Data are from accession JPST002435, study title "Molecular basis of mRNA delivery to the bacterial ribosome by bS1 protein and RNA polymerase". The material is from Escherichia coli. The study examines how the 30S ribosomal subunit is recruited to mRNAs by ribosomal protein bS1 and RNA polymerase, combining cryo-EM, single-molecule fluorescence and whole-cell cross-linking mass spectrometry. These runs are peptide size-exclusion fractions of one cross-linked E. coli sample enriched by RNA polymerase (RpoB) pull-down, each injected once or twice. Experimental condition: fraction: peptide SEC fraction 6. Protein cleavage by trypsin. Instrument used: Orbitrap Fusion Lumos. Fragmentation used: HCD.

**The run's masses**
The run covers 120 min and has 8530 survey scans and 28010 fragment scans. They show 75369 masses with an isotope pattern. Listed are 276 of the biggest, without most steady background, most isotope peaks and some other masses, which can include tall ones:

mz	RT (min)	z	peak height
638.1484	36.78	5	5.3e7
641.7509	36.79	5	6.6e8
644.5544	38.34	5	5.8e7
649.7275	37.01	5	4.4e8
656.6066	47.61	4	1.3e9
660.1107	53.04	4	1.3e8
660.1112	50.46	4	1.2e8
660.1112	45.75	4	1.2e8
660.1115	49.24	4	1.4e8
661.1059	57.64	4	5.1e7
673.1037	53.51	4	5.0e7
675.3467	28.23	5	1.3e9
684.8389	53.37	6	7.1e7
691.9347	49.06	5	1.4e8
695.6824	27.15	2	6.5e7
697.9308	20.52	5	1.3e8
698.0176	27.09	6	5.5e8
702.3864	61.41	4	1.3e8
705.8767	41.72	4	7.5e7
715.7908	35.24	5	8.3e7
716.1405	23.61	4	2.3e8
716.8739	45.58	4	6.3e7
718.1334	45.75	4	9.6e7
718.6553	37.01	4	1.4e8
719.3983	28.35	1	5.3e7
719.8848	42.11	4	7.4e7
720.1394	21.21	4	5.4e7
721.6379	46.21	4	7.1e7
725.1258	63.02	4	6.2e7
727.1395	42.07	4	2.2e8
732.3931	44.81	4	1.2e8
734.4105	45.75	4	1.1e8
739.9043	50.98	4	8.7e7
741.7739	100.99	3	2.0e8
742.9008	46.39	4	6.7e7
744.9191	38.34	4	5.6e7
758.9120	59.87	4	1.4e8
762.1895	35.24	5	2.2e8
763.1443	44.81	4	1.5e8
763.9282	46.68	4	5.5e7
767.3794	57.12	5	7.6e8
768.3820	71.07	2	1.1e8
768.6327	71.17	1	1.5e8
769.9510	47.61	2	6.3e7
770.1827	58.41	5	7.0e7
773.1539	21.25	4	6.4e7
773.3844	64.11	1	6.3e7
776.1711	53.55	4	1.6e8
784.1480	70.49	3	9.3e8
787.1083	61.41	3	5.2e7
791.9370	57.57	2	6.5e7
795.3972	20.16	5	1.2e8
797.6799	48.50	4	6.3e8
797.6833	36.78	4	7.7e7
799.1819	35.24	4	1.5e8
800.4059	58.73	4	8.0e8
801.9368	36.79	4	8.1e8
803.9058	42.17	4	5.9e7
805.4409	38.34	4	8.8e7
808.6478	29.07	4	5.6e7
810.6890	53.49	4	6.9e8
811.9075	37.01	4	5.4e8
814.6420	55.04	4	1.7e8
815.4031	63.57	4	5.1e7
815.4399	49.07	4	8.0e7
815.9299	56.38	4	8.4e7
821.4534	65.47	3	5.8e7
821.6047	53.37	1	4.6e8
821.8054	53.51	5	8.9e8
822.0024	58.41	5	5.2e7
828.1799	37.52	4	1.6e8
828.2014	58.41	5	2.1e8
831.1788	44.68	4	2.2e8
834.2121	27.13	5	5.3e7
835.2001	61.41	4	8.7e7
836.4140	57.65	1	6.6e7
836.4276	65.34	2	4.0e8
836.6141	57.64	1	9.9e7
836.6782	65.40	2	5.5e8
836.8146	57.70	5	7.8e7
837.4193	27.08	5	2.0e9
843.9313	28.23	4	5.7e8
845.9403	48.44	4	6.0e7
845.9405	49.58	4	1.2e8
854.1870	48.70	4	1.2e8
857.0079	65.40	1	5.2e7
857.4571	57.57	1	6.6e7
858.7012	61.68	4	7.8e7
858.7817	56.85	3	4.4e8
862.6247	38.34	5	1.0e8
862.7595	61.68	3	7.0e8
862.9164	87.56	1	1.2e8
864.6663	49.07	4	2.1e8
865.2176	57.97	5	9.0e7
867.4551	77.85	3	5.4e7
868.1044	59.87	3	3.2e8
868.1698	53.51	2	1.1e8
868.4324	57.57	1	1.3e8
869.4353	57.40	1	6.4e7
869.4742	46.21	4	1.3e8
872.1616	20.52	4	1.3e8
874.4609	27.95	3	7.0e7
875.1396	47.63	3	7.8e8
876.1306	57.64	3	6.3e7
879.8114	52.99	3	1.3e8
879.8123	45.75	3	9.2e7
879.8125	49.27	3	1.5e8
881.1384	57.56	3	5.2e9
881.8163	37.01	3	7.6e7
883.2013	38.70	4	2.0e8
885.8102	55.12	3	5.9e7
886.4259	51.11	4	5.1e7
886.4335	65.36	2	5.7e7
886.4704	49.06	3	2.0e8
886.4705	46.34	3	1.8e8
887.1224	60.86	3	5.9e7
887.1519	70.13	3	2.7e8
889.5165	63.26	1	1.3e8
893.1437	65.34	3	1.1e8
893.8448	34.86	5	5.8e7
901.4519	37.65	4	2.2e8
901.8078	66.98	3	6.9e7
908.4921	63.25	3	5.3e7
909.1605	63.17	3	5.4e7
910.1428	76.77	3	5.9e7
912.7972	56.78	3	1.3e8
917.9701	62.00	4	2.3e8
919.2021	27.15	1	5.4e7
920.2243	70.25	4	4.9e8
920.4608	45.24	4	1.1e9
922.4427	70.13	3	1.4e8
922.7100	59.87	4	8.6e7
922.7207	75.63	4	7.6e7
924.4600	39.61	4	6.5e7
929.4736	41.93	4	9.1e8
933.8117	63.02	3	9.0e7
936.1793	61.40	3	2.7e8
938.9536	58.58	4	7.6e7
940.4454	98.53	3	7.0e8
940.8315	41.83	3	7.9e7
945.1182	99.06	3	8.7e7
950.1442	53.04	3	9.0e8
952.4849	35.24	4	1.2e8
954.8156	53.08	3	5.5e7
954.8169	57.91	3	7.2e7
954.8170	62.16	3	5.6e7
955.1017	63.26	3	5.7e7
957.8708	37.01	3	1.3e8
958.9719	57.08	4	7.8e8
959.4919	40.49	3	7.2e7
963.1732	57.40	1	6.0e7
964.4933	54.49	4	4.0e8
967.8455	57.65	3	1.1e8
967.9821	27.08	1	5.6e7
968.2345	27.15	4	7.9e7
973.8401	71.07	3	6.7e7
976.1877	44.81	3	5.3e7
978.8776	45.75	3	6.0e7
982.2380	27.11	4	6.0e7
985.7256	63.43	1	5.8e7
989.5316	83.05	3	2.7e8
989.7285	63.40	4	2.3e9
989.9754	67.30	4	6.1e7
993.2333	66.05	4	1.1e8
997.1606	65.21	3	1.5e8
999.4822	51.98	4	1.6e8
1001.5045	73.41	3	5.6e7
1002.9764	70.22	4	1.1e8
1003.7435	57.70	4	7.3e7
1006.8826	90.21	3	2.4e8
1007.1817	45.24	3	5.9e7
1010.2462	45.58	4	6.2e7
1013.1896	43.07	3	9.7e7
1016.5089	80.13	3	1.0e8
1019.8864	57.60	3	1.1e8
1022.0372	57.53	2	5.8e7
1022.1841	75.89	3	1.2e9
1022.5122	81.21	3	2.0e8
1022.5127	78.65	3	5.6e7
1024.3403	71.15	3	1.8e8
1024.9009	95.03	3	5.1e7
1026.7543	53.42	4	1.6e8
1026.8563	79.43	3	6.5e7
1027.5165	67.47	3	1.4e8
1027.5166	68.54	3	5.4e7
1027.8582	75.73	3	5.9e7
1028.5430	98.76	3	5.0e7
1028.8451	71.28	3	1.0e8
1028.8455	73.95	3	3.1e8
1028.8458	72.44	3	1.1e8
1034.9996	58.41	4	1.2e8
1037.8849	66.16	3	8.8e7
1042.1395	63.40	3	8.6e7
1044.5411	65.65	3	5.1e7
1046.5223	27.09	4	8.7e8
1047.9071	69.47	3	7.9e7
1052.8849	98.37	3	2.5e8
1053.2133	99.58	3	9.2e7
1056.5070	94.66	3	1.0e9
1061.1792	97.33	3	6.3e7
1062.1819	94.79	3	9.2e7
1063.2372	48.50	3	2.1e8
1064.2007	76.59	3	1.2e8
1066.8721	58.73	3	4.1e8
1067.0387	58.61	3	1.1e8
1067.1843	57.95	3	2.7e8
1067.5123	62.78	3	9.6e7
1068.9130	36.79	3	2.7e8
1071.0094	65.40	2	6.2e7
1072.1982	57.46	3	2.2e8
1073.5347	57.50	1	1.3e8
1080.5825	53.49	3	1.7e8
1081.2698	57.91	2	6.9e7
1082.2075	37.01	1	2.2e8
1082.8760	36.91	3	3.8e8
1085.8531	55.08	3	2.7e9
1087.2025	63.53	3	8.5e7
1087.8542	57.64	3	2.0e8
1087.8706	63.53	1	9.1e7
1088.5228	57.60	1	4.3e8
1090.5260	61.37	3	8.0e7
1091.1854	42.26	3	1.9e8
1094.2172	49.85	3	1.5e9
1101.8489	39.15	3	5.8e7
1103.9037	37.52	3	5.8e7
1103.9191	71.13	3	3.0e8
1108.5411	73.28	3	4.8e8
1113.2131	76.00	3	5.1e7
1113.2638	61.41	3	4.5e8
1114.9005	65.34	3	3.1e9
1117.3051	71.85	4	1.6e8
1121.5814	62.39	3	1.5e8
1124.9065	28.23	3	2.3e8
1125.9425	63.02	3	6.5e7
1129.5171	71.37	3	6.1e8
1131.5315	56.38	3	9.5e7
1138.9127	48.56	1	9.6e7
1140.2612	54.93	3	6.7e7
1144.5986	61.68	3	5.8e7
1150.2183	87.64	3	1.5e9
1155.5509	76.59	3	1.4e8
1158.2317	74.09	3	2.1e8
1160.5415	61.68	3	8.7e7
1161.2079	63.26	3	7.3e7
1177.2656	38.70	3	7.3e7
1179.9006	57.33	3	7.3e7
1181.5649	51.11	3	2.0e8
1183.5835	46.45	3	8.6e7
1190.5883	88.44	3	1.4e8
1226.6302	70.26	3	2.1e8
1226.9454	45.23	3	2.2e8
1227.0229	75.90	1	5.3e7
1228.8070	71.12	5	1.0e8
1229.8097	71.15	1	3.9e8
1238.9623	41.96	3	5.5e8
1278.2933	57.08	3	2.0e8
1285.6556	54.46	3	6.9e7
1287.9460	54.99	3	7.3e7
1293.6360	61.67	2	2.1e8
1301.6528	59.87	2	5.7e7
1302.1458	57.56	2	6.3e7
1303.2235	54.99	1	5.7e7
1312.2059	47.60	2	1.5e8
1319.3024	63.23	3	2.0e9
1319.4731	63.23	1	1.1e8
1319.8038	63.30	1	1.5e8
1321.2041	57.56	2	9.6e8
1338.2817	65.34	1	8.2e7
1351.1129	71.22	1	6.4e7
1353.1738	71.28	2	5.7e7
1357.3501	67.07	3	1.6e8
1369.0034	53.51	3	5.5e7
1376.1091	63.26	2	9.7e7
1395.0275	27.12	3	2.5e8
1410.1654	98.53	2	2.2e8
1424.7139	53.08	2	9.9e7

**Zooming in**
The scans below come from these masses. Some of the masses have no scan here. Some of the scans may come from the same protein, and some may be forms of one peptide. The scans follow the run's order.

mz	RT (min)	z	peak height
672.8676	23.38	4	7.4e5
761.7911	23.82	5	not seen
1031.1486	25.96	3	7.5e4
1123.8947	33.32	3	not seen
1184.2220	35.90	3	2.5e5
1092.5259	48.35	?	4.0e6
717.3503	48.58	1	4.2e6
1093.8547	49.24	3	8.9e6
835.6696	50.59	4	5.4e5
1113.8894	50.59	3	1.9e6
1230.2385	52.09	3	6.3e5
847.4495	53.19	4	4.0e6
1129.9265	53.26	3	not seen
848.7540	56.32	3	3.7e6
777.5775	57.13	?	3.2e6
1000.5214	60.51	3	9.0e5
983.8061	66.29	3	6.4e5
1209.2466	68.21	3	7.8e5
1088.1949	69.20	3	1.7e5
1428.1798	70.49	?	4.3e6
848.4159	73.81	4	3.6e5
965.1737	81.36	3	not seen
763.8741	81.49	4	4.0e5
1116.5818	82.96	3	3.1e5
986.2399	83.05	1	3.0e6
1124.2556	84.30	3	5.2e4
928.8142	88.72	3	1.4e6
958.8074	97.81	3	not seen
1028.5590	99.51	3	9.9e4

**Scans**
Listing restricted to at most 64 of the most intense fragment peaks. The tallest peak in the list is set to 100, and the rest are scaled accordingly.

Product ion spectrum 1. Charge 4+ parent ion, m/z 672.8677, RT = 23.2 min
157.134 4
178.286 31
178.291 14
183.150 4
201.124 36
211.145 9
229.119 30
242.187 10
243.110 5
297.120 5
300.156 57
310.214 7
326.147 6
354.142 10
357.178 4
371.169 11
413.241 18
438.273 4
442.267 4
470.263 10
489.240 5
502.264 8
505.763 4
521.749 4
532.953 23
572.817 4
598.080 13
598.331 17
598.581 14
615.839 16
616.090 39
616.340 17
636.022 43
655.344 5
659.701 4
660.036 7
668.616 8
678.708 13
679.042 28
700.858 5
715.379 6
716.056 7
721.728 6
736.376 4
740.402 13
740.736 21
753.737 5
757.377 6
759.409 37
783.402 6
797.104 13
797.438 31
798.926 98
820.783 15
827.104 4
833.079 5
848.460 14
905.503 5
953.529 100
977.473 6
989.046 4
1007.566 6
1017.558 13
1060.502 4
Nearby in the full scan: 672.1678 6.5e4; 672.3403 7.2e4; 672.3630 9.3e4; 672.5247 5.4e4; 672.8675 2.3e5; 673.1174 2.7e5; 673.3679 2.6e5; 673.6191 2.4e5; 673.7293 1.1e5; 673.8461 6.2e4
Peak identities: 502.264 y(4), 1007.566 y(9), 572.817 y(10) 2+, 798.926 y(14) 2+, 532.953 y(14) 3+, 848.460 y(15) 2+, 953.529 y(17) 2+, 636.022 y(17) 3+, 989.046 y(18) 2+, 659.701 y(18) 3+, 1017.558 y(19) 2+, 678.708 y(19) 3+, 740.402 y(21) 3+, 759.409 y(22) 3+, 797.104 y(23) 3+, 598.080 y(23) 4+, 820.783 y(24) 3+, 615.839 y(24) 4+, 229.119 b(2), 300.156 b(3), 413.241 b(4), 470.263 b(5), 655.344 b(7), 783.402 b(9), 201.124 a(2), 442.267 a(5), 668.616 precursor-NH3 4+, 183.150 int(PL-CO), 211.145 int(PL), 243.110 int(GGQ), 310.214 int(PLV), 598.331 y(23) 4+ M+1, 598.581 y(23) 4+ M+2, 616.090 y(24) 4+ M+1, 616.340 y(24) 4+ M+2, 660.036 y(18) 3+ M+1, 679.042 y(19) 3+ M+1, 740.736 y(21) 3+ M+1, 797.438 y(23) 3+ M+1
Top hit: DIALGGQGAPLVPAFHHALLAHPTER, probability 0.90

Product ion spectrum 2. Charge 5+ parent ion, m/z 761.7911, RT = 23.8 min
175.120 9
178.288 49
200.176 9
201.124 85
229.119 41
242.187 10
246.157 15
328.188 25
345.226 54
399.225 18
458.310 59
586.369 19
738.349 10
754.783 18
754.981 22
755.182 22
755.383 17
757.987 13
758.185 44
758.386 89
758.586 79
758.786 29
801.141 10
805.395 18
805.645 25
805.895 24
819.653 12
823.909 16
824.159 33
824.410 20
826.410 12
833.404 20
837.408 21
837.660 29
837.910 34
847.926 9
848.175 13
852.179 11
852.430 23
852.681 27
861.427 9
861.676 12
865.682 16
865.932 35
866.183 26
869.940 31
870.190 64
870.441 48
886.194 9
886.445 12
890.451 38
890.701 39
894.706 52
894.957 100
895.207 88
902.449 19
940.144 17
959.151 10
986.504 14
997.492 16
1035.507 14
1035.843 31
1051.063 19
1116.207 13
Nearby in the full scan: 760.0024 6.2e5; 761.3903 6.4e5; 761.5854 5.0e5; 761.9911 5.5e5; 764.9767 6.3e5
Peak identities: 175.120 y(1), 246.157 y(2), 345.226 y(3), 458.310 y(4), 586.369 y(5), 986.504 y(9), 1051.063 y(20) 2+, 229.119 b(2), 328.188 b(3), 399.225 b(4), 902.449 b(25) 3+, 940.144 b(26) 3+, 959.151 b(27) 3+, 997.492 b(28) 3+, 1035.507 b(29) 3+, 1116.207 b(31) 3+, 201.124 a(2), 757.987 precursor-H2O 5+, 758.185 precursor-NH3 5+, 758.386 precursor-NH3 5+ M+1, 758.586 precursor-NH3 5+ M+2, 758.786 precursor-NH3 5+ M+3, 1035.843 b(29) 3+ M+1
Top hit: DIVAIGC(+57.02)HGQTVWHEPTGVAPHTLQIGDNNQIVAR as its M+1 isotope, probability 0.90

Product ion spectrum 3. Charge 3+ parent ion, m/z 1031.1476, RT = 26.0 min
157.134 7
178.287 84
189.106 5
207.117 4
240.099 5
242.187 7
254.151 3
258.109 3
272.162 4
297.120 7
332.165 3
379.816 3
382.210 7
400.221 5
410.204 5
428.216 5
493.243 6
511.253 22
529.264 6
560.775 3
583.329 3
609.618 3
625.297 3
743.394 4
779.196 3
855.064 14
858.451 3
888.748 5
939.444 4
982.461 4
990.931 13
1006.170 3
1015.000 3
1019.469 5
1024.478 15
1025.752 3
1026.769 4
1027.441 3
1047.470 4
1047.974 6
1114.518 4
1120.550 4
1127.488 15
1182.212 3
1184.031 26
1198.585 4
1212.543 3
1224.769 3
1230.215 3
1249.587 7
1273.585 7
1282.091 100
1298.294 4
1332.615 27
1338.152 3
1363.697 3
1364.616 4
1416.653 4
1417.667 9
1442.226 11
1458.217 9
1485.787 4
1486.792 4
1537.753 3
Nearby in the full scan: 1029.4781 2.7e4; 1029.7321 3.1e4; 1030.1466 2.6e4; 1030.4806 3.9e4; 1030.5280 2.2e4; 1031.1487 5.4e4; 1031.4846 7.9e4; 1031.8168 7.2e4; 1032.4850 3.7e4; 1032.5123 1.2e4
Peak identities: 1120.550 y(10), 560.775 y(10) 2+, 1249.587 y(11), 625.297 y(11) 2+, 1364.616 y(12), 990.931 y(18) 2+, 1047.470 y(19) 2+, 1127.488 y(20) 2+, 1184.031 y(21) 2+, 1282.091 y(23) 2+, 1332.615 y(24) 2+, 1417.667 y(26) 2+, 258.109 b(2), 428.216 b(4), 529.264 b(5), 1114.518 b(21) 2+, 1273.585 y(23)-NH3 2+, 240.099 b(2)-H2O, 297.120 b(3)-H2O, 410.204 b(4)-H2O, 511.253 b(5)-H2O, 400.221 a(4), 254.151 int(GLT-H2O), 272.162 int(GLT), 583.329 int(PVLC(+57.02)I), 1047.974 y(19) 2+ M+1
Top hit: EQGLTPVLC(+57.02)IGETEAEN(+0.98)EAGKTEEVC(+57.02)AR, probability 0.90

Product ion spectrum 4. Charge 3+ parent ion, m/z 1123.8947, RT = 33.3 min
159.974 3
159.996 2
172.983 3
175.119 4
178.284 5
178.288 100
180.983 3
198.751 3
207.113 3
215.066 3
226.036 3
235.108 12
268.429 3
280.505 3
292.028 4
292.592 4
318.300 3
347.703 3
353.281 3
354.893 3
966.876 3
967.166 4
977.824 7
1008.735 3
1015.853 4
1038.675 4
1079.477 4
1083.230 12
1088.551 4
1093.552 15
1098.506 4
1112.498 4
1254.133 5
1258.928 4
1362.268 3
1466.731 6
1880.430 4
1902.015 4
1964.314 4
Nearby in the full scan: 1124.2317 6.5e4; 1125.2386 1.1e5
Peak identities: no ion series assigned
Top hit: unassigned

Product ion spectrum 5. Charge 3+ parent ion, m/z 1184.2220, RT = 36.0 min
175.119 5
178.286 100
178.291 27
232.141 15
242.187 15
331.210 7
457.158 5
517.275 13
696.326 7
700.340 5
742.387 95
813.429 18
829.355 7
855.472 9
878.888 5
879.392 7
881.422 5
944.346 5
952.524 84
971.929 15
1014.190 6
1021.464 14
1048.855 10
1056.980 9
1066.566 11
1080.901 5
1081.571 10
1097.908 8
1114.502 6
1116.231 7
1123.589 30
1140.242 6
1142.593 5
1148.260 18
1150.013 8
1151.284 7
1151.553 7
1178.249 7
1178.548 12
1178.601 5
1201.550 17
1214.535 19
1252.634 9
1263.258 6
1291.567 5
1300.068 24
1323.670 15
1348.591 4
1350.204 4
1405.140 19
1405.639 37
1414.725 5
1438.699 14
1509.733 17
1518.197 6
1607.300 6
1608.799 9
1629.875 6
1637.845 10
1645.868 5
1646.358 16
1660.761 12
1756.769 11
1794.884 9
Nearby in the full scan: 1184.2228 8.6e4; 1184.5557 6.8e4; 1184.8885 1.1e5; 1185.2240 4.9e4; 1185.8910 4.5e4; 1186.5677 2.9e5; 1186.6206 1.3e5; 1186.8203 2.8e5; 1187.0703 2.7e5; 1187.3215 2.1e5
Peak identities: 175.119 y(1), 232.141 y(2), 331.210 y(3), 517.275 y(5), 742.387 y(7), 855.472 y(8), 952.524 y(9), 1066.566 y(10), 1123.589 y(11), 1252.634 y(12), 1323.670 y(13), 1438.699 y(14), 1509.733 y(15), 1608.799 y(16), 1794.884 y(17), 813.429 b(7), 1201.550 b(10), 829.355 b(14) 2+, 1756.769 b(15), 878.888 b(15) 2+, 971.929 b(16) 2+, 1021.464 b(17) 2+, 1056.980 b(18) 2+, 1114.502 b(19) 2+, 1150.013 b(20) 2+, 1214.535 b(21) 2+, 1300.068 b(23) 2+, 1348.591 b(24) 2+, 1405.140 b(25) 2+, 1178.548 precursor-NH3 3+, 457.158 int(PDDE), 879.392 b(15) 2+ M+1, 1405.639 b(25) 2+ M+1
Top hit: IIHTQGYPMC(+57.02)PDDEVWVADAEGNPLPQGEVGR, probability 0.99

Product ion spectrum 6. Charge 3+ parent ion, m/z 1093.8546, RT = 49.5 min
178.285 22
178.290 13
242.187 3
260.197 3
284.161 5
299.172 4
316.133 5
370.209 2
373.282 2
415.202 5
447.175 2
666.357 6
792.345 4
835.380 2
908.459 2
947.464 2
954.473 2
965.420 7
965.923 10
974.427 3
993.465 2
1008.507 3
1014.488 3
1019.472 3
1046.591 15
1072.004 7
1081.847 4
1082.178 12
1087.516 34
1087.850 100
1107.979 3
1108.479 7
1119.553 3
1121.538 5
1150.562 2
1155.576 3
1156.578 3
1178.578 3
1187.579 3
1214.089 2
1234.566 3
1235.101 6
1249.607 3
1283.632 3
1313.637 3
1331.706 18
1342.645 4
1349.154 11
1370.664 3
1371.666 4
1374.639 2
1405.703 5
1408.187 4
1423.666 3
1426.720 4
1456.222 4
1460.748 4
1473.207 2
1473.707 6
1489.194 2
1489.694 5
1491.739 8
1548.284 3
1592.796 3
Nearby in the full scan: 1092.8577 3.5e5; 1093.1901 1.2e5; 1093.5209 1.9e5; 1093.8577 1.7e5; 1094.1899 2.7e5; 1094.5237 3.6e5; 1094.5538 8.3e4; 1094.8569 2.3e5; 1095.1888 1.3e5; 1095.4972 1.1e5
Peak identities: no ion series assigned
Top hit: no confident match

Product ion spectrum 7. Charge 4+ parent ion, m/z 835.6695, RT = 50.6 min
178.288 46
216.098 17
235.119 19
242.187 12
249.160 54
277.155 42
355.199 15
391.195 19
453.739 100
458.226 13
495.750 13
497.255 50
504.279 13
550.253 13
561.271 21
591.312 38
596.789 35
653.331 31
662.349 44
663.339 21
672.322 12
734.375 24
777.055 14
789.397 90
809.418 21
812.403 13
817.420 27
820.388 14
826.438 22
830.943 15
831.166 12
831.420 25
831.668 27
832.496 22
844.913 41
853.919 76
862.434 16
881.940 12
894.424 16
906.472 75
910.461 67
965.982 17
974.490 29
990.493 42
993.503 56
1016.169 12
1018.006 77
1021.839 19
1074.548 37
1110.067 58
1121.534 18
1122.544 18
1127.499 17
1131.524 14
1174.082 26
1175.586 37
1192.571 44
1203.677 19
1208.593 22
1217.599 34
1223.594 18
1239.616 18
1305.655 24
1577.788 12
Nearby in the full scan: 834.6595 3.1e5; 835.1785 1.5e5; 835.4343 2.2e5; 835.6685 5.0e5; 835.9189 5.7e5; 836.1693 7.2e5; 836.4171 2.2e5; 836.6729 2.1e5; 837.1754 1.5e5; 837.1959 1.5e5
Peak identities: 391.195 y(3), 504.279 y(4), 591.312 y(5), 662.349 y(6), 809.418 y(7), 906.472 y(8), 453.739 y(8) 2+, 993.503 y(9), 497.255 y(9) 2+, 1122.544 y(10), 1223.594 y(11), 1577.788 y(14), 789.397 y(14) 2+, 853.919 y(15) 2+, 910.461 y(16) 2+, 974.490 y(17) 2+, 1018.006 y(18) 2+, 1074.548 y(19) 2+, 1110.067 y(20) 2+, 1175.586 y(21) 2+, 1239.616 y(22) 2+, 1021.839 y(28) 3+, 277.155 b(2), 550.253 b(5), 663.339 b(6), 734.375 b(7), 862.434 b(8), 990.493 b(9), 1121.534 b(10), 1192.571 b(11), 1305.655 b(12), 1174.082 b(21) 2+, 1217.599 b(22) 2+, 844.913 y(15)-H2O 2+, 965.982 y(17)-NH3 2+, 1208.593 b(22)-H2O 2+, 249.160 a(2), 831.166 precursor-H2O 4+, 831.420 precursor-NH3 4+, 216.098 int(SQ), 355.199 int(PEK), 458.226 int(SQIE), 672.322 int(PEKTES), 831.668 precursor-NH3 4+ M+1
Top hit: YIASDIAQQMALSQIEPEKTESPFASLSER, probability 0.99

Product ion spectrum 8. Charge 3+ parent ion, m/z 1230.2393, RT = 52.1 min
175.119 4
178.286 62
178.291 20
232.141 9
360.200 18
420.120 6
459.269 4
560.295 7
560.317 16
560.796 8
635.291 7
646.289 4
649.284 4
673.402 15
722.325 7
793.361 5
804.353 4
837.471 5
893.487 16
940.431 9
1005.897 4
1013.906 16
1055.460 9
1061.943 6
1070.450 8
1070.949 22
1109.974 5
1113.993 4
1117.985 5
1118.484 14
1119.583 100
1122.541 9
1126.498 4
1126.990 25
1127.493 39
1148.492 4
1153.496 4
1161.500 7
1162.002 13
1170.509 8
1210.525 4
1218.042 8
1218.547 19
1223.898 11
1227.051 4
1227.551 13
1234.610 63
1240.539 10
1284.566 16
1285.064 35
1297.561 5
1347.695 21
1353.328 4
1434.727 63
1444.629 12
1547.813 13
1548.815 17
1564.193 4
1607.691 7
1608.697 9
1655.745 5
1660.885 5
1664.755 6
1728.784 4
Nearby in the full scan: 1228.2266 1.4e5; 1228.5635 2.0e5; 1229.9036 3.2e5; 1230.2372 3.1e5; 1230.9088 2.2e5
Peak identities: 175.119 y(1), 232.141 y(2), 360.200 y(3), 459.269 y(4), 560.317 y(5), 673.402 y(6), 893.487 y(8), 1119.583 y(10), 560.295 y(10) 2+, 1234.610 y(11), 1347.695 y(12), 1434.727 y(13), 1547.813 y(14), 1660.885 y(15), 635.291 b(6), 722.325 b(7), 793.361 b(8), 940.431 b(9), 1055.460 b(10), 1126.498 b(11), 1240.539 b(12), 1297.561 b(13), 649.284 b(13) 2+, 1444.629 b(14), 1607.691 b(15), 804.353 b(15) 2+, 1013.906 b(19) 2+, 1070.450 b(20) 2+, 1126.990 b(21) 2+, 1170.509 b(22) 2+, 1227.051 b(23) 2+, 1284.566 b(24) 2+, 1564.193 b(29) 2+, 1061.943 b(20)-NH3 2+, 1117.985 b(21)-H2O 2+, 1118.484 b(21)-NH3 2+, 1161.500 b(22)-H2O 2+, 1162.002 b(22)-NH3 2+, 1218.042 b(23)-H2O 2+, 1218.547 b(23)-NH3 2+, 1655.745 b(31)-NH3 2+, 1223.898 precursor-NH3 3+, 420.120 int(C(+57.02)SGD), 560.796 y(10) 2+ M+1, 1070.949 b(20) 2+ M+1, 1127.493 b(21) 2+ M+1, 1227.551 b(23) 2+ M+1, 1285.064 b(24) 2+ M+1, 1548.815 y(14) M+1, 1608.697 b(15) M+1
Top hit: SPQHNASAFDANGFYC(+57.02)SGDLISIDPEGYITVQGR as its M+2 isotope, probability 0.99

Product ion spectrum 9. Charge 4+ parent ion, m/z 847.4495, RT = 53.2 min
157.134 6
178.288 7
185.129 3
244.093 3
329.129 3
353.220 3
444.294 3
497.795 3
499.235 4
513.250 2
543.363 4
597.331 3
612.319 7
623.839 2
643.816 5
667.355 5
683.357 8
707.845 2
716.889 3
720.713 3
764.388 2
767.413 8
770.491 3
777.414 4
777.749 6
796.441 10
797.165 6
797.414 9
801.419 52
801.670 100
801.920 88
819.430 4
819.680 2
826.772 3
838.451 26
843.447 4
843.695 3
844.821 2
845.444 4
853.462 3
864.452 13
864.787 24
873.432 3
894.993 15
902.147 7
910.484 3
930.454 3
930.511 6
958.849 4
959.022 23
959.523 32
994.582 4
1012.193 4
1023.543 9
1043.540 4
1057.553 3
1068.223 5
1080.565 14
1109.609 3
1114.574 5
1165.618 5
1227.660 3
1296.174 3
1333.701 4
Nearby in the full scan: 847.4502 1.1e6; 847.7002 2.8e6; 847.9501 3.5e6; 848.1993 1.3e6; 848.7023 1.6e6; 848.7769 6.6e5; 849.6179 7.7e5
Peak identities: 444.294 y(4), 543.363 y(5), 770.491 y(7), 994.582 y(9), 497.795 y(9) 2+, 1109.609 y(10), 623.839 y(11) 2+, 1333.701 y(12), 667.355 y(12) 2+, 716.889 y(13) 2+, 767.413 y(14) 2+, 838.451 y(16) 2+, 894.993 y(17) 2+, 930.511 y(18) 2+, 959.022 y(19) 2+, 1023.543 y(20) 2+, 1080.565 y(21) 2+, 720.713 y(21) 3+, 1165.618 y(23) 2+, 777.414 y(23) 3+, 845.444 y(25) 3+, 1296.174 y(26) 2+, 864.452 y(26) 3+, 902.147 y(27) 3+, 958.849 y(29) 3+, 1012.193 y(30) 3+, 1068.223 y(32) 3+, 801.419 y(32) 4+, 185.129 b(2), 353.220 b(4), 513.250 b(5), 683.357 b(7), 796.441 b(8), 853.462 b(9), 910.484 b(10), 1057.553 b(11), 1114.574 b(12), 1227.660 b(13), 157.134 a(2), 329.129 int(PAC(+57.02)), 499.235 int(PAC(+57.02)GL), 612.319 int(PAC(+57.02)GLL), 777.749 y(23) 3+ M+1, 801.670 y(32) 4+ M+1, 801.920 y(32) 4+ M+2, 864.787 y(26) 3+ M+1, 959.523 y(19) 2+ M+1
Top hit: LAPAC(+57.02)GLLGGFGLNEGALAATVSHDSHNIVVIGR, probability 0.99

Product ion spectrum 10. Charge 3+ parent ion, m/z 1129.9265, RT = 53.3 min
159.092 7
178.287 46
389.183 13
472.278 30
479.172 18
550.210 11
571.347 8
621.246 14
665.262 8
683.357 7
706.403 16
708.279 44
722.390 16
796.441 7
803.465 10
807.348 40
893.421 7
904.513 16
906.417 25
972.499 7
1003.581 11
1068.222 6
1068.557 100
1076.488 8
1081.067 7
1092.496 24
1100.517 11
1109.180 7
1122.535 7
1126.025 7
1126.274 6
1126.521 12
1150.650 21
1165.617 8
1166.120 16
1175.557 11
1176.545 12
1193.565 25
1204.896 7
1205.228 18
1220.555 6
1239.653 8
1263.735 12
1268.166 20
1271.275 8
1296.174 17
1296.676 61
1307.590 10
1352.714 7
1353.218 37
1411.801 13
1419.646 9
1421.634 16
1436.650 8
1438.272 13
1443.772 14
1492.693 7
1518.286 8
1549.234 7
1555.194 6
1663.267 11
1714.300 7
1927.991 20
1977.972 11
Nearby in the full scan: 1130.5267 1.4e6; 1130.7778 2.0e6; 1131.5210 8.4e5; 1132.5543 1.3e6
Peak identities: 1081.067 y(21) 2+, 1166.120 y(23) 2+, 1239.653 y(24) 2+, 1268.166 y(25) 2+, 1296.676 y(26) 2+, 1353.218 y(27) 2+, 1438.272 y(29) 2+, 1518.286 y(30) 2+, 1068.557 y(32) 3+, 683.357 b(7), 796.441 b(8)
Top hit: LAPAC(+57.02)GLLGGFGLNEGALAATVSHDSHN(+0.98)IVVIGR, probability 0.25 / LAPAC(+57.02)GLLGGFGLN(+0.98)EGALAATVSHDSHNIVVIGR, probability 0.20

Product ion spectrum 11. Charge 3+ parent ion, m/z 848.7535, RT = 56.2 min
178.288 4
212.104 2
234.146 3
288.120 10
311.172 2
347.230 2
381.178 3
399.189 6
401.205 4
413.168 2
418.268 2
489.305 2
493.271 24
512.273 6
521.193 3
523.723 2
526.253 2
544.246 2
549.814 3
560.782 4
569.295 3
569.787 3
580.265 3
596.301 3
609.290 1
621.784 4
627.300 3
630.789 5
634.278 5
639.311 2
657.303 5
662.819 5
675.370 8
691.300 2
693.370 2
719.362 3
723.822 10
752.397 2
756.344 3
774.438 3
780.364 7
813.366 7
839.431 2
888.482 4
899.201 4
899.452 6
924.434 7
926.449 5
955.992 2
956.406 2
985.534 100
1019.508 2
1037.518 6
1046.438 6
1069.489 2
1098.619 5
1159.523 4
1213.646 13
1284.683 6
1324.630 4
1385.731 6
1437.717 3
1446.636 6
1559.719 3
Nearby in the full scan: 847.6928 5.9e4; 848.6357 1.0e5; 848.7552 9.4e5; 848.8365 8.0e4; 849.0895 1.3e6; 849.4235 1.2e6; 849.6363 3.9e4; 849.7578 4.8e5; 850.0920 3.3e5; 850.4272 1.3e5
Peak identities: 627.300 y(11) 2+, 1324.630 y(12), 662.819 y(12) 2+
Top hit: SVSSKSGSSDLLAAFGINLDM(+15.99)NADK as its M+1 isotope, probability 0.60

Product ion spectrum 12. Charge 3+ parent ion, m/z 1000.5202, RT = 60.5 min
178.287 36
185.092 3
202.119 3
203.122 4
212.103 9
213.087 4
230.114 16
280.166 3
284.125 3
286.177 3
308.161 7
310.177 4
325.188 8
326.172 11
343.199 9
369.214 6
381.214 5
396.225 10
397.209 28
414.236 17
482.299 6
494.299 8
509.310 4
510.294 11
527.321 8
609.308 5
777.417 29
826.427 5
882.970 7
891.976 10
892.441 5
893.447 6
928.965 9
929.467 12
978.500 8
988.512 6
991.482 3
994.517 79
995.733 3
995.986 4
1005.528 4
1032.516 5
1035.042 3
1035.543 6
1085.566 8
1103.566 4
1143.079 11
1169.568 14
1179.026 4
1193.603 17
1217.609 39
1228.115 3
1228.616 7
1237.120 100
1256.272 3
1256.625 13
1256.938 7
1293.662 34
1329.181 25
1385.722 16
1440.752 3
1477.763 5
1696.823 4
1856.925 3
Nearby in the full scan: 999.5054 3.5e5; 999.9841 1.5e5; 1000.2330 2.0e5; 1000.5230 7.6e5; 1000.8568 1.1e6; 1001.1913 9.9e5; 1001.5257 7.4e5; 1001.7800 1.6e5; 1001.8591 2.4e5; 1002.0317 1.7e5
Peak identities: 310.177 y(2), 381.214 y(3), 494.299 y(4), 777.417 y(7), 892.441 y(8), 1005.528 y(9), 1217.609 y(11), 609.308 y(11) 2+, 1477.763 y(13), 893.447 y(16) 2+, 1856.925 y(17), 928.965 y(17) 2+, 978.500 y(18) 2+, 1035.042 y(19) 2+, 1085.566 y(20) 2+, 1143.079 y(21) 2+, 1193.603 y(22) 2+, 1237.120 y(23) 2+, 1293.662 y(24) 2+, 1329.181 y(25) 2+, 230.114 b(2), 343.199 b(3), 414.236 b(4), 527.321 b(5), 1385.722 b(14), 891.976 b(17) 2+, 1228.115 y(23)-H2O 2+, 1228.616 y(23)-NH3 2+, 212.103 b(2)-H2O, 213.087 b(2)-NH3, 325.188 b(3)-H2O, 326.172 b(3)-NH3, 396.225 b(4)-H2O, 397.209 b(4)-NH3, 509.310 b(5)-H2O, 510.294 b(5)-NH3, 826.427 b(16)-H2O 2+, 882.970 b(17)-H2O 2+, 1103.566 b(21)-NH3 2+, 202.119 a(2), 994.517 precursor-H2O 3+, 284.125 int(DPA), 286.177 int(TLA), 929.467 y(17) 2+ M+1, 1035.543 y(19) 2+ M+1
Top hit: QTLAISTDTLVAGNHFLPDIDPADLAYK, probability 0.99

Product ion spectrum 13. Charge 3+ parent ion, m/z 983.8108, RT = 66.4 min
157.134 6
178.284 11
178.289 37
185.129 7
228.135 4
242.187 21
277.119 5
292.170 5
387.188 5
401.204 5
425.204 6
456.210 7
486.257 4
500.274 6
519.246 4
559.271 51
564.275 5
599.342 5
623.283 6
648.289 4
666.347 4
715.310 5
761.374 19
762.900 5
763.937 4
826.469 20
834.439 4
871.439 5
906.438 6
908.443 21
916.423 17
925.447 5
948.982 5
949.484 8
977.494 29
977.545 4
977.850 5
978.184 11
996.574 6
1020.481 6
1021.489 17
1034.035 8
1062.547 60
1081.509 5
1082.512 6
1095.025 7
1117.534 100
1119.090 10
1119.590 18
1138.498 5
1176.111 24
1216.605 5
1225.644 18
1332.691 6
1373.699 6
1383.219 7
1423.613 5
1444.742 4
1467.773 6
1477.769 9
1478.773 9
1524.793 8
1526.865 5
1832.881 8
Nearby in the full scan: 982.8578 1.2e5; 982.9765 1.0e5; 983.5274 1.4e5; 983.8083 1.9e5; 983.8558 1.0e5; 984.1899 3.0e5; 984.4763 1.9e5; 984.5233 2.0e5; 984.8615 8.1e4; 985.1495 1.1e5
Peak identities: 623.283 y(6), 906.438 y(9), 1020.481 y(11), 1117.534 y(12), 559.271 y(12) 2+, 1216.605 y(13), 916.423 y(19) 2+, 1021.489 y(21) 2+, 1095.025 y(22) 2+, 519.246 b(4), 648.289 b(5), 761.374 b(6), 908.443 b(7), 1373.699 b(12), 1444.742 b(13), 1832.881 b(16), 456.210 int(PSAAE)
Top hit: EIFEELFPLPSAAEC(+57.02)VPGGPSVAC(+57.02)SSAK, probability 0.90

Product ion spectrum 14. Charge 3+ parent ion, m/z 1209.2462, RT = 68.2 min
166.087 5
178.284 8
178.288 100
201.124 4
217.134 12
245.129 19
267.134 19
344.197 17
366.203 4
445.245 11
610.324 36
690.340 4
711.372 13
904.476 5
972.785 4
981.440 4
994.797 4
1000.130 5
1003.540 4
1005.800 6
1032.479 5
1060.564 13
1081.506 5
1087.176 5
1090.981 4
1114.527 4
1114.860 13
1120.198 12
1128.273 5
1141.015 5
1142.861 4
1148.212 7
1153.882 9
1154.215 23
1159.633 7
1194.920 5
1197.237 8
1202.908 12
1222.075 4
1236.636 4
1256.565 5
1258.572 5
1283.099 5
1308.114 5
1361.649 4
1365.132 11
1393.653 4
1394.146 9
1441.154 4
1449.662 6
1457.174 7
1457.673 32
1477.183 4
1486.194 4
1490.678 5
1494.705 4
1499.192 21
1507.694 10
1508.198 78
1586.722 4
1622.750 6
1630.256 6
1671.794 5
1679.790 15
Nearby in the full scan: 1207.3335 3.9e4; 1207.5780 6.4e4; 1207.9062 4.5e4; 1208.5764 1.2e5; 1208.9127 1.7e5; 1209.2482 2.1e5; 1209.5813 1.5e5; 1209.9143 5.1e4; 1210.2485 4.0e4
Peak identities: 690.340 y(6), 904.476 y(8), 1003.540 y(9), 1060.564 y(10), 1159.633 y(11), 1090.981 b(20) 2+, 1283.099 b(24) 2+, 1202.908 precursor-H2O 3+
Top hit: VLDIGC(+57.02)GWGGLAHYMASNYDVSVVGVTISAEQQK as its M+1 isotope, probability 0.40 / VLDIGC(+57.02)GWGGLAHYMASN(+0.98)YDVSVVGVTISAEQQK, probability 0.20

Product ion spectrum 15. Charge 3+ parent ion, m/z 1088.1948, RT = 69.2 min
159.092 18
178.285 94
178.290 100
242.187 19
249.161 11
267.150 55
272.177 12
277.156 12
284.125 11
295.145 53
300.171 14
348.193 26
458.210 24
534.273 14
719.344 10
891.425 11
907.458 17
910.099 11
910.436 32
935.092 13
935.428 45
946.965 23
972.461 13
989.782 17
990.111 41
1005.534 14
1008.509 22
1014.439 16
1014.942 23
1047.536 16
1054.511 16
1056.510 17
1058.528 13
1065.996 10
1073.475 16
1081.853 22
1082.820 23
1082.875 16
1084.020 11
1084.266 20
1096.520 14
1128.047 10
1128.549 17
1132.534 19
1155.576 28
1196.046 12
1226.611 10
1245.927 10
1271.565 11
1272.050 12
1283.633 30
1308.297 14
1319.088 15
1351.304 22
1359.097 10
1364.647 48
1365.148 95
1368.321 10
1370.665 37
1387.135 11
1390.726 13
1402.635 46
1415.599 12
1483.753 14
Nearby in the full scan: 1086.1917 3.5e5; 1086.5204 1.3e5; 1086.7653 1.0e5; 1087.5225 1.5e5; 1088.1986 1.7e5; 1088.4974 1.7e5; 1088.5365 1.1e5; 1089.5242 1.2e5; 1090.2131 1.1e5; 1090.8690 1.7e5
Peak identities: 907.458 y(9), 1008.509 y(10), 1155.576 y(11), 1226.611 y(12), 1283.633 y(13), 1370.665 y(14), 1483.753 y(15), 1096.520 b(11), 719.344 b(14) 2+, 946.965 b(18) 2+, 1054.511 b(21) 2+, 1128.047 b(22) 2+, 242.187 y(2)-H2O, 1128.549 b(22) 2+ M+1
Top hit: EAEGSHIMLGAQNVDLNLSGAFTGETSAAMLK, probability 0.90

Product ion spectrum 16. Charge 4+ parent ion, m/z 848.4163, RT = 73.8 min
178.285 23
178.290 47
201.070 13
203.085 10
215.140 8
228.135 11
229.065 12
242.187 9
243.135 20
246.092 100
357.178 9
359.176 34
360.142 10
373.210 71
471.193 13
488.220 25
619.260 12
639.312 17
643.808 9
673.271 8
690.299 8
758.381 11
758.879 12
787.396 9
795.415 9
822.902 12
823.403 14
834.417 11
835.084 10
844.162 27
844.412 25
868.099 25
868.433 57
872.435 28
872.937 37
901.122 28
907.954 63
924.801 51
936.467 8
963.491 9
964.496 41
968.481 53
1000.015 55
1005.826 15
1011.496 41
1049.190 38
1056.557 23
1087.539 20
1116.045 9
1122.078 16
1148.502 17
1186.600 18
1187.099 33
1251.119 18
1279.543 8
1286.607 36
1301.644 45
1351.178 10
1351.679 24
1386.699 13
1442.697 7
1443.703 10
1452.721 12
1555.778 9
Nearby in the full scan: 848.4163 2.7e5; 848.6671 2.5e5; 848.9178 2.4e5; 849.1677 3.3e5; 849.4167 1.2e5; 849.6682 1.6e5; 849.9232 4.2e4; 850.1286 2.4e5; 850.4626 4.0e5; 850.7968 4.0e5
Peak identities: 373.210 y(3), 1286.607 y(10), 643.808 y(10) 2+, 758.381 y(12) 2+, 822.902 y(13) 2+, 872.435 y(14) 2+, 907.954 y(15) 2+, 964.496 y(16) 2+, 1000.015 y(17) 2+, 1056.557 y(18) 2+, 1122.078 y(19) 2+, 1186.600 y(20) 2+, 1251.119 y(21) 2+, 834.417 y(21) 3+, 1301.644 y(22) 2+, 868.099 y(22) 3+, 1351.178 y(23) 2+, 901.122 y(23) 3+, 1386.699 y(24) 2+, 924.801 y(24) 3+, 968.481 y(25) 3+, 1011.496 y(26) 3+, 1049.190 y(27) 3+, 246.092 b(2), 359.176 b(3), 488.220 b(4), 619.260 b(5), 690.299 b(6), 1148.502 b(10), 1279.543 b(11), 1443.703 y(25)-NH3 2+, 229.065 b(2)-NH3, 471.193 b(4)-NH3, 673.271 b(6)-NH3, 844.162 precursor-NH3 4+, 203.085 int(MA), 215.140 int(LE-CO), 228.135 int(NL), 243.135 int(LE), 357.178 int(NLE), 360.142 int(TEE), 758.879 y(12) 2+ M+1, 823.403 y(13) 2+ M+1, 844.412 precursor-NH3 4+ M+1, 868.433 y(22) 3+ M+1, 872.937 y(14) 2+ M+1, 1187.099 y(20) 2+ M+1, 1351.679 y(23) 2+ M+1
Top hit: MNLEMAVTEEMLAIAVETKPHFC(+57.02)C(+57.02)LVPEK, probability 0.99

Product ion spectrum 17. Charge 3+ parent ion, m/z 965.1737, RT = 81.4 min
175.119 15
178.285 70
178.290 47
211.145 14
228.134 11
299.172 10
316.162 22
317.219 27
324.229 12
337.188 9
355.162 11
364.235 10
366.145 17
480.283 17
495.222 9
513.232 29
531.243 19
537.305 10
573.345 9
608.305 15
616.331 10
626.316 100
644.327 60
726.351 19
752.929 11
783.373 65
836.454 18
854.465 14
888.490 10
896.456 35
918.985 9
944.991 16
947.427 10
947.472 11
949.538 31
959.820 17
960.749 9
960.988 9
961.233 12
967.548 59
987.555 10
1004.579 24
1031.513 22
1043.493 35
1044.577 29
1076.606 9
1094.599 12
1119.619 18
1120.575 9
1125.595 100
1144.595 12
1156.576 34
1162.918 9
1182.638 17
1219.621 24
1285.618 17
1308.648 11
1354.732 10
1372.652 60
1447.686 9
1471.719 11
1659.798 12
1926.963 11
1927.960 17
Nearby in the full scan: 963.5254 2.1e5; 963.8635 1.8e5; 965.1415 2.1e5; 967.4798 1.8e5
Peak identities: 317.219 y(3), 480.283 y(4), 726.351 y(6), 783.373 y(7), 896.456 y(8), 1043.493 y(9), 1156.576 y(10), 1285.618 y(11), 1372.652 y(12), 1471.719 y(13), 1659.798 y(15), 1926.963 y(18), 1125.595 y(21) 2+, 531.243 b(6), 644.327 b(7), 854.465 b(9), 967.548 b(10), 1308.648 y(12)-CH4SO, 355.162 b(4)-H2O, 513.232 b(6)-H2O, 626.316 b(7)-H2O, 836.454 b(9)-H2O, 949.538 b(10)-H2O, 616.331 a(7), 211.145 int(IP), 324.229 int(IPL), 1927.960 y(18) M+1
Top hit: AATEGTIPLIPGISTVSELM(+15.99)LGMDYGLK, probability 0.99

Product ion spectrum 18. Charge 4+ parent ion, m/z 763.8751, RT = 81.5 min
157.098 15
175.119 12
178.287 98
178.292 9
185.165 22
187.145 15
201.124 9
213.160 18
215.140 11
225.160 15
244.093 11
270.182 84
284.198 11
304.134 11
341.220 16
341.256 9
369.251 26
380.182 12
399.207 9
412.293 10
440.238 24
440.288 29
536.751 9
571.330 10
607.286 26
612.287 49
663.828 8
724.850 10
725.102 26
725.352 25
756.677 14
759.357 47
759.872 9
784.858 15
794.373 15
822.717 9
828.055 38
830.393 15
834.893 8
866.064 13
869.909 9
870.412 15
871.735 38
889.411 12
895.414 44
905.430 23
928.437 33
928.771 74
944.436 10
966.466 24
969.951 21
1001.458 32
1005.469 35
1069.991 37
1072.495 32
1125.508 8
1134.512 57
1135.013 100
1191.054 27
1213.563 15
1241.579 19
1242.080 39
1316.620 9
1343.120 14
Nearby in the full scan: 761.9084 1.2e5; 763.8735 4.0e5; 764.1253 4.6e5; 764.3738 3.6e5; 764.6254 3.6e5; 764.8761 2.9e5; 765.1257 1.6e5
Peak identities: 175.119 y(1), 440.238 y(4), 612.287 y(6), 759.357 y(7), 380.182 y(7) 2+, 830.393 y(8), 944.436 y(9), 1001.458 y(10), 1072.495 y(11), 536.751 y(11) 2+, 1316.620 y(13), 784.858 y(15) 2+, 869.909 y(17) 2+, 905.430 y(18) 2+, 969.951 y(19) 2+, 1005.469 y(20) 2+, 1069.991 y(21) 2+, 1134.512 y(22) 2+, 756.677 y(22) 3+, 1191.054 y(23) 2+, 794.373 y(23) 3+, 1241.579 y(24) 2+, 828.055 y(24) 3+, 871.735 y(25) 3+, 895.414 y(26) 3+, 928.437 y(27) 3+, 724.850 y(28) 4+, 157.098 b(2), 270.182 b(3), 369.251 b(4), 440.288 b(5), 571.330 b(6), 1125.508 y(22)-H2O 2+, 341.256 a(4), 412.293 a(5), 185.165 int(VI-CO), 187.145 int(TL-CO), 213.160 int(VI), 215.140 int(TL), 244.093 int(GDA), 284.198 int(IVA), 304.134 int(AMT), 725.102 y(28) 4+ M+1, 725.352 y(28) 4+ M+2, 870.412 y(17) 2+ M+1, 928.771 y(27) 3+ M+1, 1135.013 y(22) 2+ M+1, 1242.080 y(24) 2+ M+1
Top hit: GVIVAMTLEEAEAAVHDMLAGNAFGDAGHR, probability 0.99

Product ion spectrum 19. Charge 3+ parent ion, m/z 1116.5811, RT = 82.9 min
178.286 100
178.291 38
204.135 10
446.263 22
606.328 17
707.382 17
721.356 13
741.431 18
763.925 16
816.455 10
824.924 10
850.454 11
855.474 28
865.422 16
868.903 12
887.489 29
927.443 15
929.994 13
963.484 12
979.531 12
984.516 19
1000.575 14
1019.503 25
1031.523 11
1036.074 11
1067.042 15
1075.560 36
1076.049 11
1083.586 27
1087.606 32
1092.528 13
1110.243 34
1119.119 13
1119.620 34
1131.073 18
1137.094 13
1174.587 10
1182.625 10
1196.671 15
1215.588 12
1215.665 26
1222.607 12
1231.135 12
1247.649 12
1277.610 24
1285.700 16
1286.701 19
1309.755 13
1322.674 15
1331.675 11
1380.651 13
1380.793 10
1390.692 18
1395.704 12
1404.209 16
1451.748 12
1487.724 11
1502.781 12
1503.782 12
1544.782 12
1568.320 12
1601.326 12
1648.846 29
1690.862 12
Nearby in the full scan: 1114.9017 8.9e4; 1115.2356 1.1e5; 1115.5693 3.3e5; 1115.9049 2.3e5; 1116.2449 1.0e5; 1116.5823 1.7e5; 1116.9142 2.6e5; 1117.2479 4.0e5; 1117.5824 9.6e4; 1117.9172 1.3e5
Peak identities: 446.263 y(4), 816.455 y(7), 887.489 y(8), 1000.575 y(9), 1087.606 y(10), 1215.665 y(11), 1286.701 y(12), 1502.781 y(14), 1690.862 y(16), 1137.094 y(22) 2+, 865.422 b(8), 1075.560 b(10), 1285.700 b(12), 707.382 b(14) 2+, 763.925 b(15) 2+, 1031.523 b(20) 2+, 1067.042 b(21) 2+, 1131.073 b(22) 2+, 1174.587 b(23) 2+, 1231.135 b(24) 2+, 1451.748 b(28) 2+, 1544.782 b(30) 2+, 1601.326 b(31) 2+, 1222.607 b(24)-NH3 2+, 1503.782 y(14) M+1
Top hit: N(+0.98)GQVQSHLPLPIAGLMSTDTAQSLAEQIDALK, probability 0.85

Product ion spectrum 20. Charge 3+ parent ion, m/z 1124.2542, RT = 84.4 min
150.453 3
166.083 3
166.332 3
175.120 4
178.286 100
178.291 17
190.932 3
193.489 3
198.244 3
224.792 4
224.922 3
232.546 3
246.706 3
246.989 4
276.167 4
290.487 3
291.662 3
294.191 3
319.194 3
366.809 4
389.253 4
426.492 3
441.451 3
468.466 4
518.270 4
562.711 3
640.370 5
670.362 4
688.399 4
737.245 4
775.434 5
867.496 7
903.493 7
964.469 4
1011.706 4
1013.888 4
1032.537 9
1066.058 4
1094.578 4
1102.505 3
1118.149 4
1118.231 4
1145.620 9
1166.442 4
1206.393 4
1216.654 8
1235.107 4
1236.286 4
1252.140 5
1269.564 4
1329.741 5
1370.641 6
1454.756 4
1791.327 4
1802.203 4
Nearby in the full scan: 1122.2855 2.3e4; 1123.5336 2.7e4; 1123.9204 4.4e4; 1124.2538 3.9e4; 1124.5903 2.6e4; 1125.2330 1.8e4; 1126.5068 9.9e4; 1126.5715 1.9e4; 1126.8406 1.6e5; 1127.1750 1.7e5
Peak identities: 175.120 y(1), 276.167 y(2), 389.253 y(3), 688.399 y(6), 775.434 y(7), 903.493 y(8), 1032.537 y(9), 1145.620 y(10), 1216.654 y(11), 1329.741 y(12), 1066.058 y(19) 2+, 1252.140 y(22) 2+, 640.370 b(7), 867.496 b(9)
Top hit: AEIAAIALNPQM(+15.99)PDFNNTILALEQSGELLTR as its M+1 isotope, probability 0.85

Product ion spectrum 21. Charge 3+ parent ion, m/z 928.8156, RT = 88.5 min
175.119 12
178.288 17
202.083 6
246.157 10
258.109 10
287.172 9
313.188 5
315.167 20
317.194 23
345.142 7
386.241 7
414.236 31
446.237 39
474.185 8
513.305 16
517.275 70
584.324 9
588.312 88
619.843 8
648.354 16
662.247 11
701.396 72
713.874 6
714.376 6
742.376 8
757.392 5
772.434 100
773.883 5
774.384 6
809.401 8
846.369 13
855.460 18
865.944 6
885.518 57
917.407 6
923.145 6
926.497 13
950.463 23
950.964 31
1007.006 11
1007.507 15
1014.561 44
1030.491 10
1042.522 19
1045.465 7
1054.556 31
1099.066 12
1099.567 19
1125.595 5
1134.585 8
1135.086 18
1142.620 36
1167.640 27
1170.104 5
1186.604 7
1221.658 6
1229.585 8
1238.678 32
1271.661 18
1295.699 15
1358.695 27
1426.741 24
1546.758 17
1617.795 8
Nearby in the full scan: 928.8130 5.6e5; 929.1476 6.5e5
Peak identities: 175.119 y(1), 246.157 y(2), 317.194 y(3), 446.237 y(4), 517.275 y(5), 588.312 y(6), 701.396 y(7), 772.434 y(8), 885.518 y(9), 1014.561 y(10), 1142.620 y(11), 1271.661 y(12), 1358.695 y(13), 1546.758 y(15), 773.883 y(15) 2+, 1617.795 y(16), 809.401 y(16) 2+, 865.944 y(17) 2+, 202.083 b(3), 315.167 b(4), 414.236 b(5), 513.305 b(6), 742.376 b(8), 855.460 b(9), 926.497 b(10), 1054.556 b(11), 1167.640 b(12), 1238.678 b(13), 1295.699 b(14), 1426.741 b(15), 1125.595 y(11)-NH3, 1221.658 b(13)-NH3, 287.172 a(4), 386.241 a(5), 714.376 a(8), 923.145 precursor-NH3 3+, 258.109 int(EQ), 313.188 int(VVN), 345.142 int(SEQ), 474.185 int(SEQE), 774.384 y(15) 2+ M+1
Top hit: SGGLVVNDIAQLAGMSEQEIALAAEAAR, probability 0.99

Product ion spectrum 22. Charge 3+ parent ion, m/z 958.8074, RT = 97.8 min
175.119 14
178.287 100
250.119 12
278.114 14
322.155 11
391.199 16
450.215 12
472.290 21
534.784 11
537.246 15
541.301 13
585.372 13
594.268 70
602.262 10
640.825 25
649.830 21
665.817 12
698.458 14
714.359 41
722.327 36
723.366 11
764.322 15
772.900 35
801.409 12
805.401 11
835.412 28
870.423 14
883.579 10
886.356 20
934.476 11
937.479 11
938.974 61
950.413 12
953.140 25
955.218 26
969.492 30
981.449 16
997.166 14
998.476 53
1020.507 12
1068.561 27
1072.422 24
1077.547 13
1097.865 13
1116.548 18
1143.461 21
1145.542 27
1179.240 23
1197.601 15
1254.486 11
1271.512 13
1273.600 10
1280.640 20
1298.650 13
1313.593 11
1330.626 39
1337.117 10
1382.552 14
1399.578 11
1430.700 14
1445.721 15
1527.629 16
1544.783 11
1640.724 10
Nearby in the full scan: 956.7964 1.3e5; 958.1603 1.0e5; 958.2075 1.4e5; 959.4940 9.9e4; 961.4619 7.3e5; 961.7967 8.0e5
Peak identities: 175.119 y(1), 322.155 y(2), 450.215 y(3), 537.246 y(4), 594.268 y(5), 722.327 y(6), 835.412 y(7), 998.476 y(8), 1145.542 y(9), 1273.600 y(10), 1330.626 y(11), 665.817 y(11) 2+, 870.423 b(9), 969.492 b(10), 1068.561 b(11), 1197.601 b(12), 1298.650 b(13), 1445.721 b(14), 1544.783 b(15), 934.476 y(8)-CH4SO, 981.449 y(8)-NH3, 1313.593 y(11)-NH3, 723.366 b(8)-H2O, 1280.640 b(13)-H2O, 937.479 precursor-CH4SO 3+, 953.140 precursor-NH3 3+
Top hit: VPGGTELSEVVETFVGQFYLQGSQM(+15.99)R, probability 0.95

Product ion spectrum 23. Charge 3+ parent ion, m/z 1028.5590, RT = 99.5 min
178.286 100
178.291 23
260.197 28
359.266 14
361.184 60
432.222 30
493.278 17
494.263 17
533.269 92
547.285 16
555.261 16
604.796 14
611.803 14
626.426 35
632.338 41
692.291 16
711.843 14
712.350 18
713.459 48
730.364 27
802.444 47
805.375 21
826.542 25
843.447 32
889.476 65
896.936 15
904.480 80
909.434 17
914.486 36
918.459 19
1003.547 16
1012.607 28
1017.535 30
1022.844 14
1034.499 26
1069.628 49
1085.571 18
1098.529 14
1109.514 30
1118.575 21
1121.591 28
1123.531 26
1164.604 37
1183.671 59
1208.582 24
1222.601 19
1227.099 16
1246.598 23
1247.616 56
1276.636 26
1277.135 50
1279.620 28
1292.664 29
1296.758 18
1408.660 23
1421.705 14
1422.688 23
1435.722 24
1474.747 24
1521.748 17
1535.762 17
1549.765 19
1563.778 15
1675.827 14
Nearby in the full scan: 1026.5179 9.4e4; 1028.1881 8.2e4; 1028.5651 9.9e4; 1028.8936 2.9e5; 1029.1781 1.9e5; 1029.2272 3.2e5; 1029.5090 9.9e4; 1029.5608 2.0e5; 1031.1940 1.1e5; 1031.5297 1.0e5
Peak identities: 260.197 y(2), 359.266 y(3), 626.426 y(6), 713.459 y(7), 826.542 y(8), 1012.607 y(10), 1069.628 y(11), 1183.671 y(12), 1296.758 y(13), 692.291 b(7), 805.375 b(8), 918.459 b(9), 1246.598 b(12)
Top hit: GDAVADYIIDNVSILDLINGGEISGPIVIK, probability 0.90

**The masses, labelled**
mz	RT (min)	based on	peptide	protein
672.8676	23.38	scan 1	DIALGGQGAPLVPAFHHALLAHPTER	anmK
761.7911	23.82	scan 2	DIVAIGC(+57.02)HGQTVWHEPTGVAPHTLQIGDNNQIVAR as its M+1 isotope	anmK
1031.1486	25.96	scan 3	EQGLTPVLC(+57.02)IGETEAEN(+0.98)EAGKTEEVC(+57.02)AR	tpiA
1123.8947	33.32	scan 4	unassigned	-
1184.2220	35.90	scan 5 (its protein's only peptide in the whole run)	IIHTQGYPMC(+57.02)PDDEVWVADAEGNPLPQGEVGR	entE (rests on one peptide)
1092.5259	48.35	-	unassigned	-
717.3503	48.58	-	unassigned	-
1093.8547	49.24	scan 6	unassigned	-
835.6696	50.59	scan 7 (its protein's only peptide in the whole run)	YIASDIAQQMALSQIEPEKTESPFASLSER	uvrY (rests on one peptide)
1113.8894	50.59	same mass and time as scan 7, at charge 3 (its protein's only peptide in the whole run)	YIASDIAQQMALSQIEPEKTESPFASLSER	uvrY (rests on one peptide)
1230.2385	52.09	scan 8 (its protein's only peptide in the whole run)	SPQHNASAFDANGFYC(+57.02)SGDLISIDPEGYITVQGR as its M+2 isotope	entE (rests on one peptide)
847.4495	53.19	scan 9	LAPAC(+57.02)GLLGGFGLNEGALAATVSHDSHNIVVIGR	ade
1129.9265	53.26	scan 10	LAPAC(+57.02)GLLGGFGLNEGALAATVSHDSHN(+0.98)IVVIGR (only a guess)	ade, if the peptide is right
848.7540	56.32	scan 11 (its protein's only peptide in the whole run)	SVSSKSGSSDLLAAFGINLDM(+15.99)NADK as its M+1 isotope (uncertain)	trpGD, if the peptide is right (rests on one peptide)
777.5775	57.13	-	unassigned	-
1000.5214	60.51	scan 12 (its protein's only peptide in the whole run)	QTLAISTDTLVAGNHFLPDIDPADLAYK	thiL (rests on one peptide)
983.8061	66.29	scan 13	EIFEELFPLPSAAEC(+57.02)VPGGPSVAC(+57.02)SSAK	asnB
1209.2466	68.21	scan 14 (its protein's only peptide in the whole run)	VLDIGC(+57.02)GWGGLAHYMASNYDVSVVGVTISAEQQK as its M+1 isotope (only a guess)	cfa, if the peptide is right (rests on one peptide)
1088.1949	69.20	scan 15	EAEGSHIMLGAQNVDLNLSGAFTGETSAAMLK	tpiA
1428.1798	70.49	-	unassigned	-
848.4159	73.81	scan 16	MNLEMAVTEEMLAIAVETKPHFC(+57.02)C(+57.02)LVPEK	pdxJ
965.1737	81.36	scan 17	AATEGTIPLIPGISTVSELM(+15.99)LGMDYGLK	eda
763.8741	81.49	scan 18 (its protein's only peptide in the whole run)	GVIVAMTLEEAEAAVHDMLAGNAFGDAGHR	purD (rests on one peptide)
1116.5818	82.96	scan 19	N(+0.98)GQVQSHLPLPIAGLMSTDTAQSLAEQIDALK	ade
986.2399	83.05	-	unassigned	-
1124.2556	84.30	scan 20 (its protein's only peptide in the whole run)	AEIAAIALNPQM(+15.99)PDFNNTILALEQSGELLTR as its M+1 isotope	dcp (rests on one peptide)
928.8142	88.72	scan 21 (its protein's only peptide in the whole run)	SGGLVVNDIAQLAGMSEQEIALAAEAAR	dcp (rests on one peptide)
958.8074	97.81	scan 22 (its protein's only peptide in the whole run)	VPGGTELSEVVETFVGQFYLQGSQM(+15.99)R	uvrC (rests on one peptide)
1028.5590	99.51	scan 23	GDAVADYIIDNVSILDLINGGEISGPIVIK	ade

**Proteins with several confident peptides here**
- Scans 1 and 2: 2 peptides of Anhydro-N-acetylmuramic acid kinase (anmK, P77570). These scans cover residues 90-124 and 137-162 of its 369 residues.
- Scans 3 and 15: 2 peptides of Triosephosphate isomerase (tpiA, P0A860). These scans cover residues 53-84 and 118-145 of its 255 residues.
- Scans 5 and 8: 2 peptides of Enterobactin synthase component E (entE, Q8XBV3). These scans cover residues 351-382 and 397-430 of its 536 residues.
- Scans 9, 19 and 23: 3 peptides of Adenine deaminase (ade, P31441). These scans cover residues 26-55, 450-483 and 507-538 of its 588 residues. Scan 10 may belong here too.
- Scans 20 and 21: 2 peptides of Dipeptidyl carboxypeptidase (dcp, P24171). These scans cover residues 41-71 and 182-209 of its 681 residues.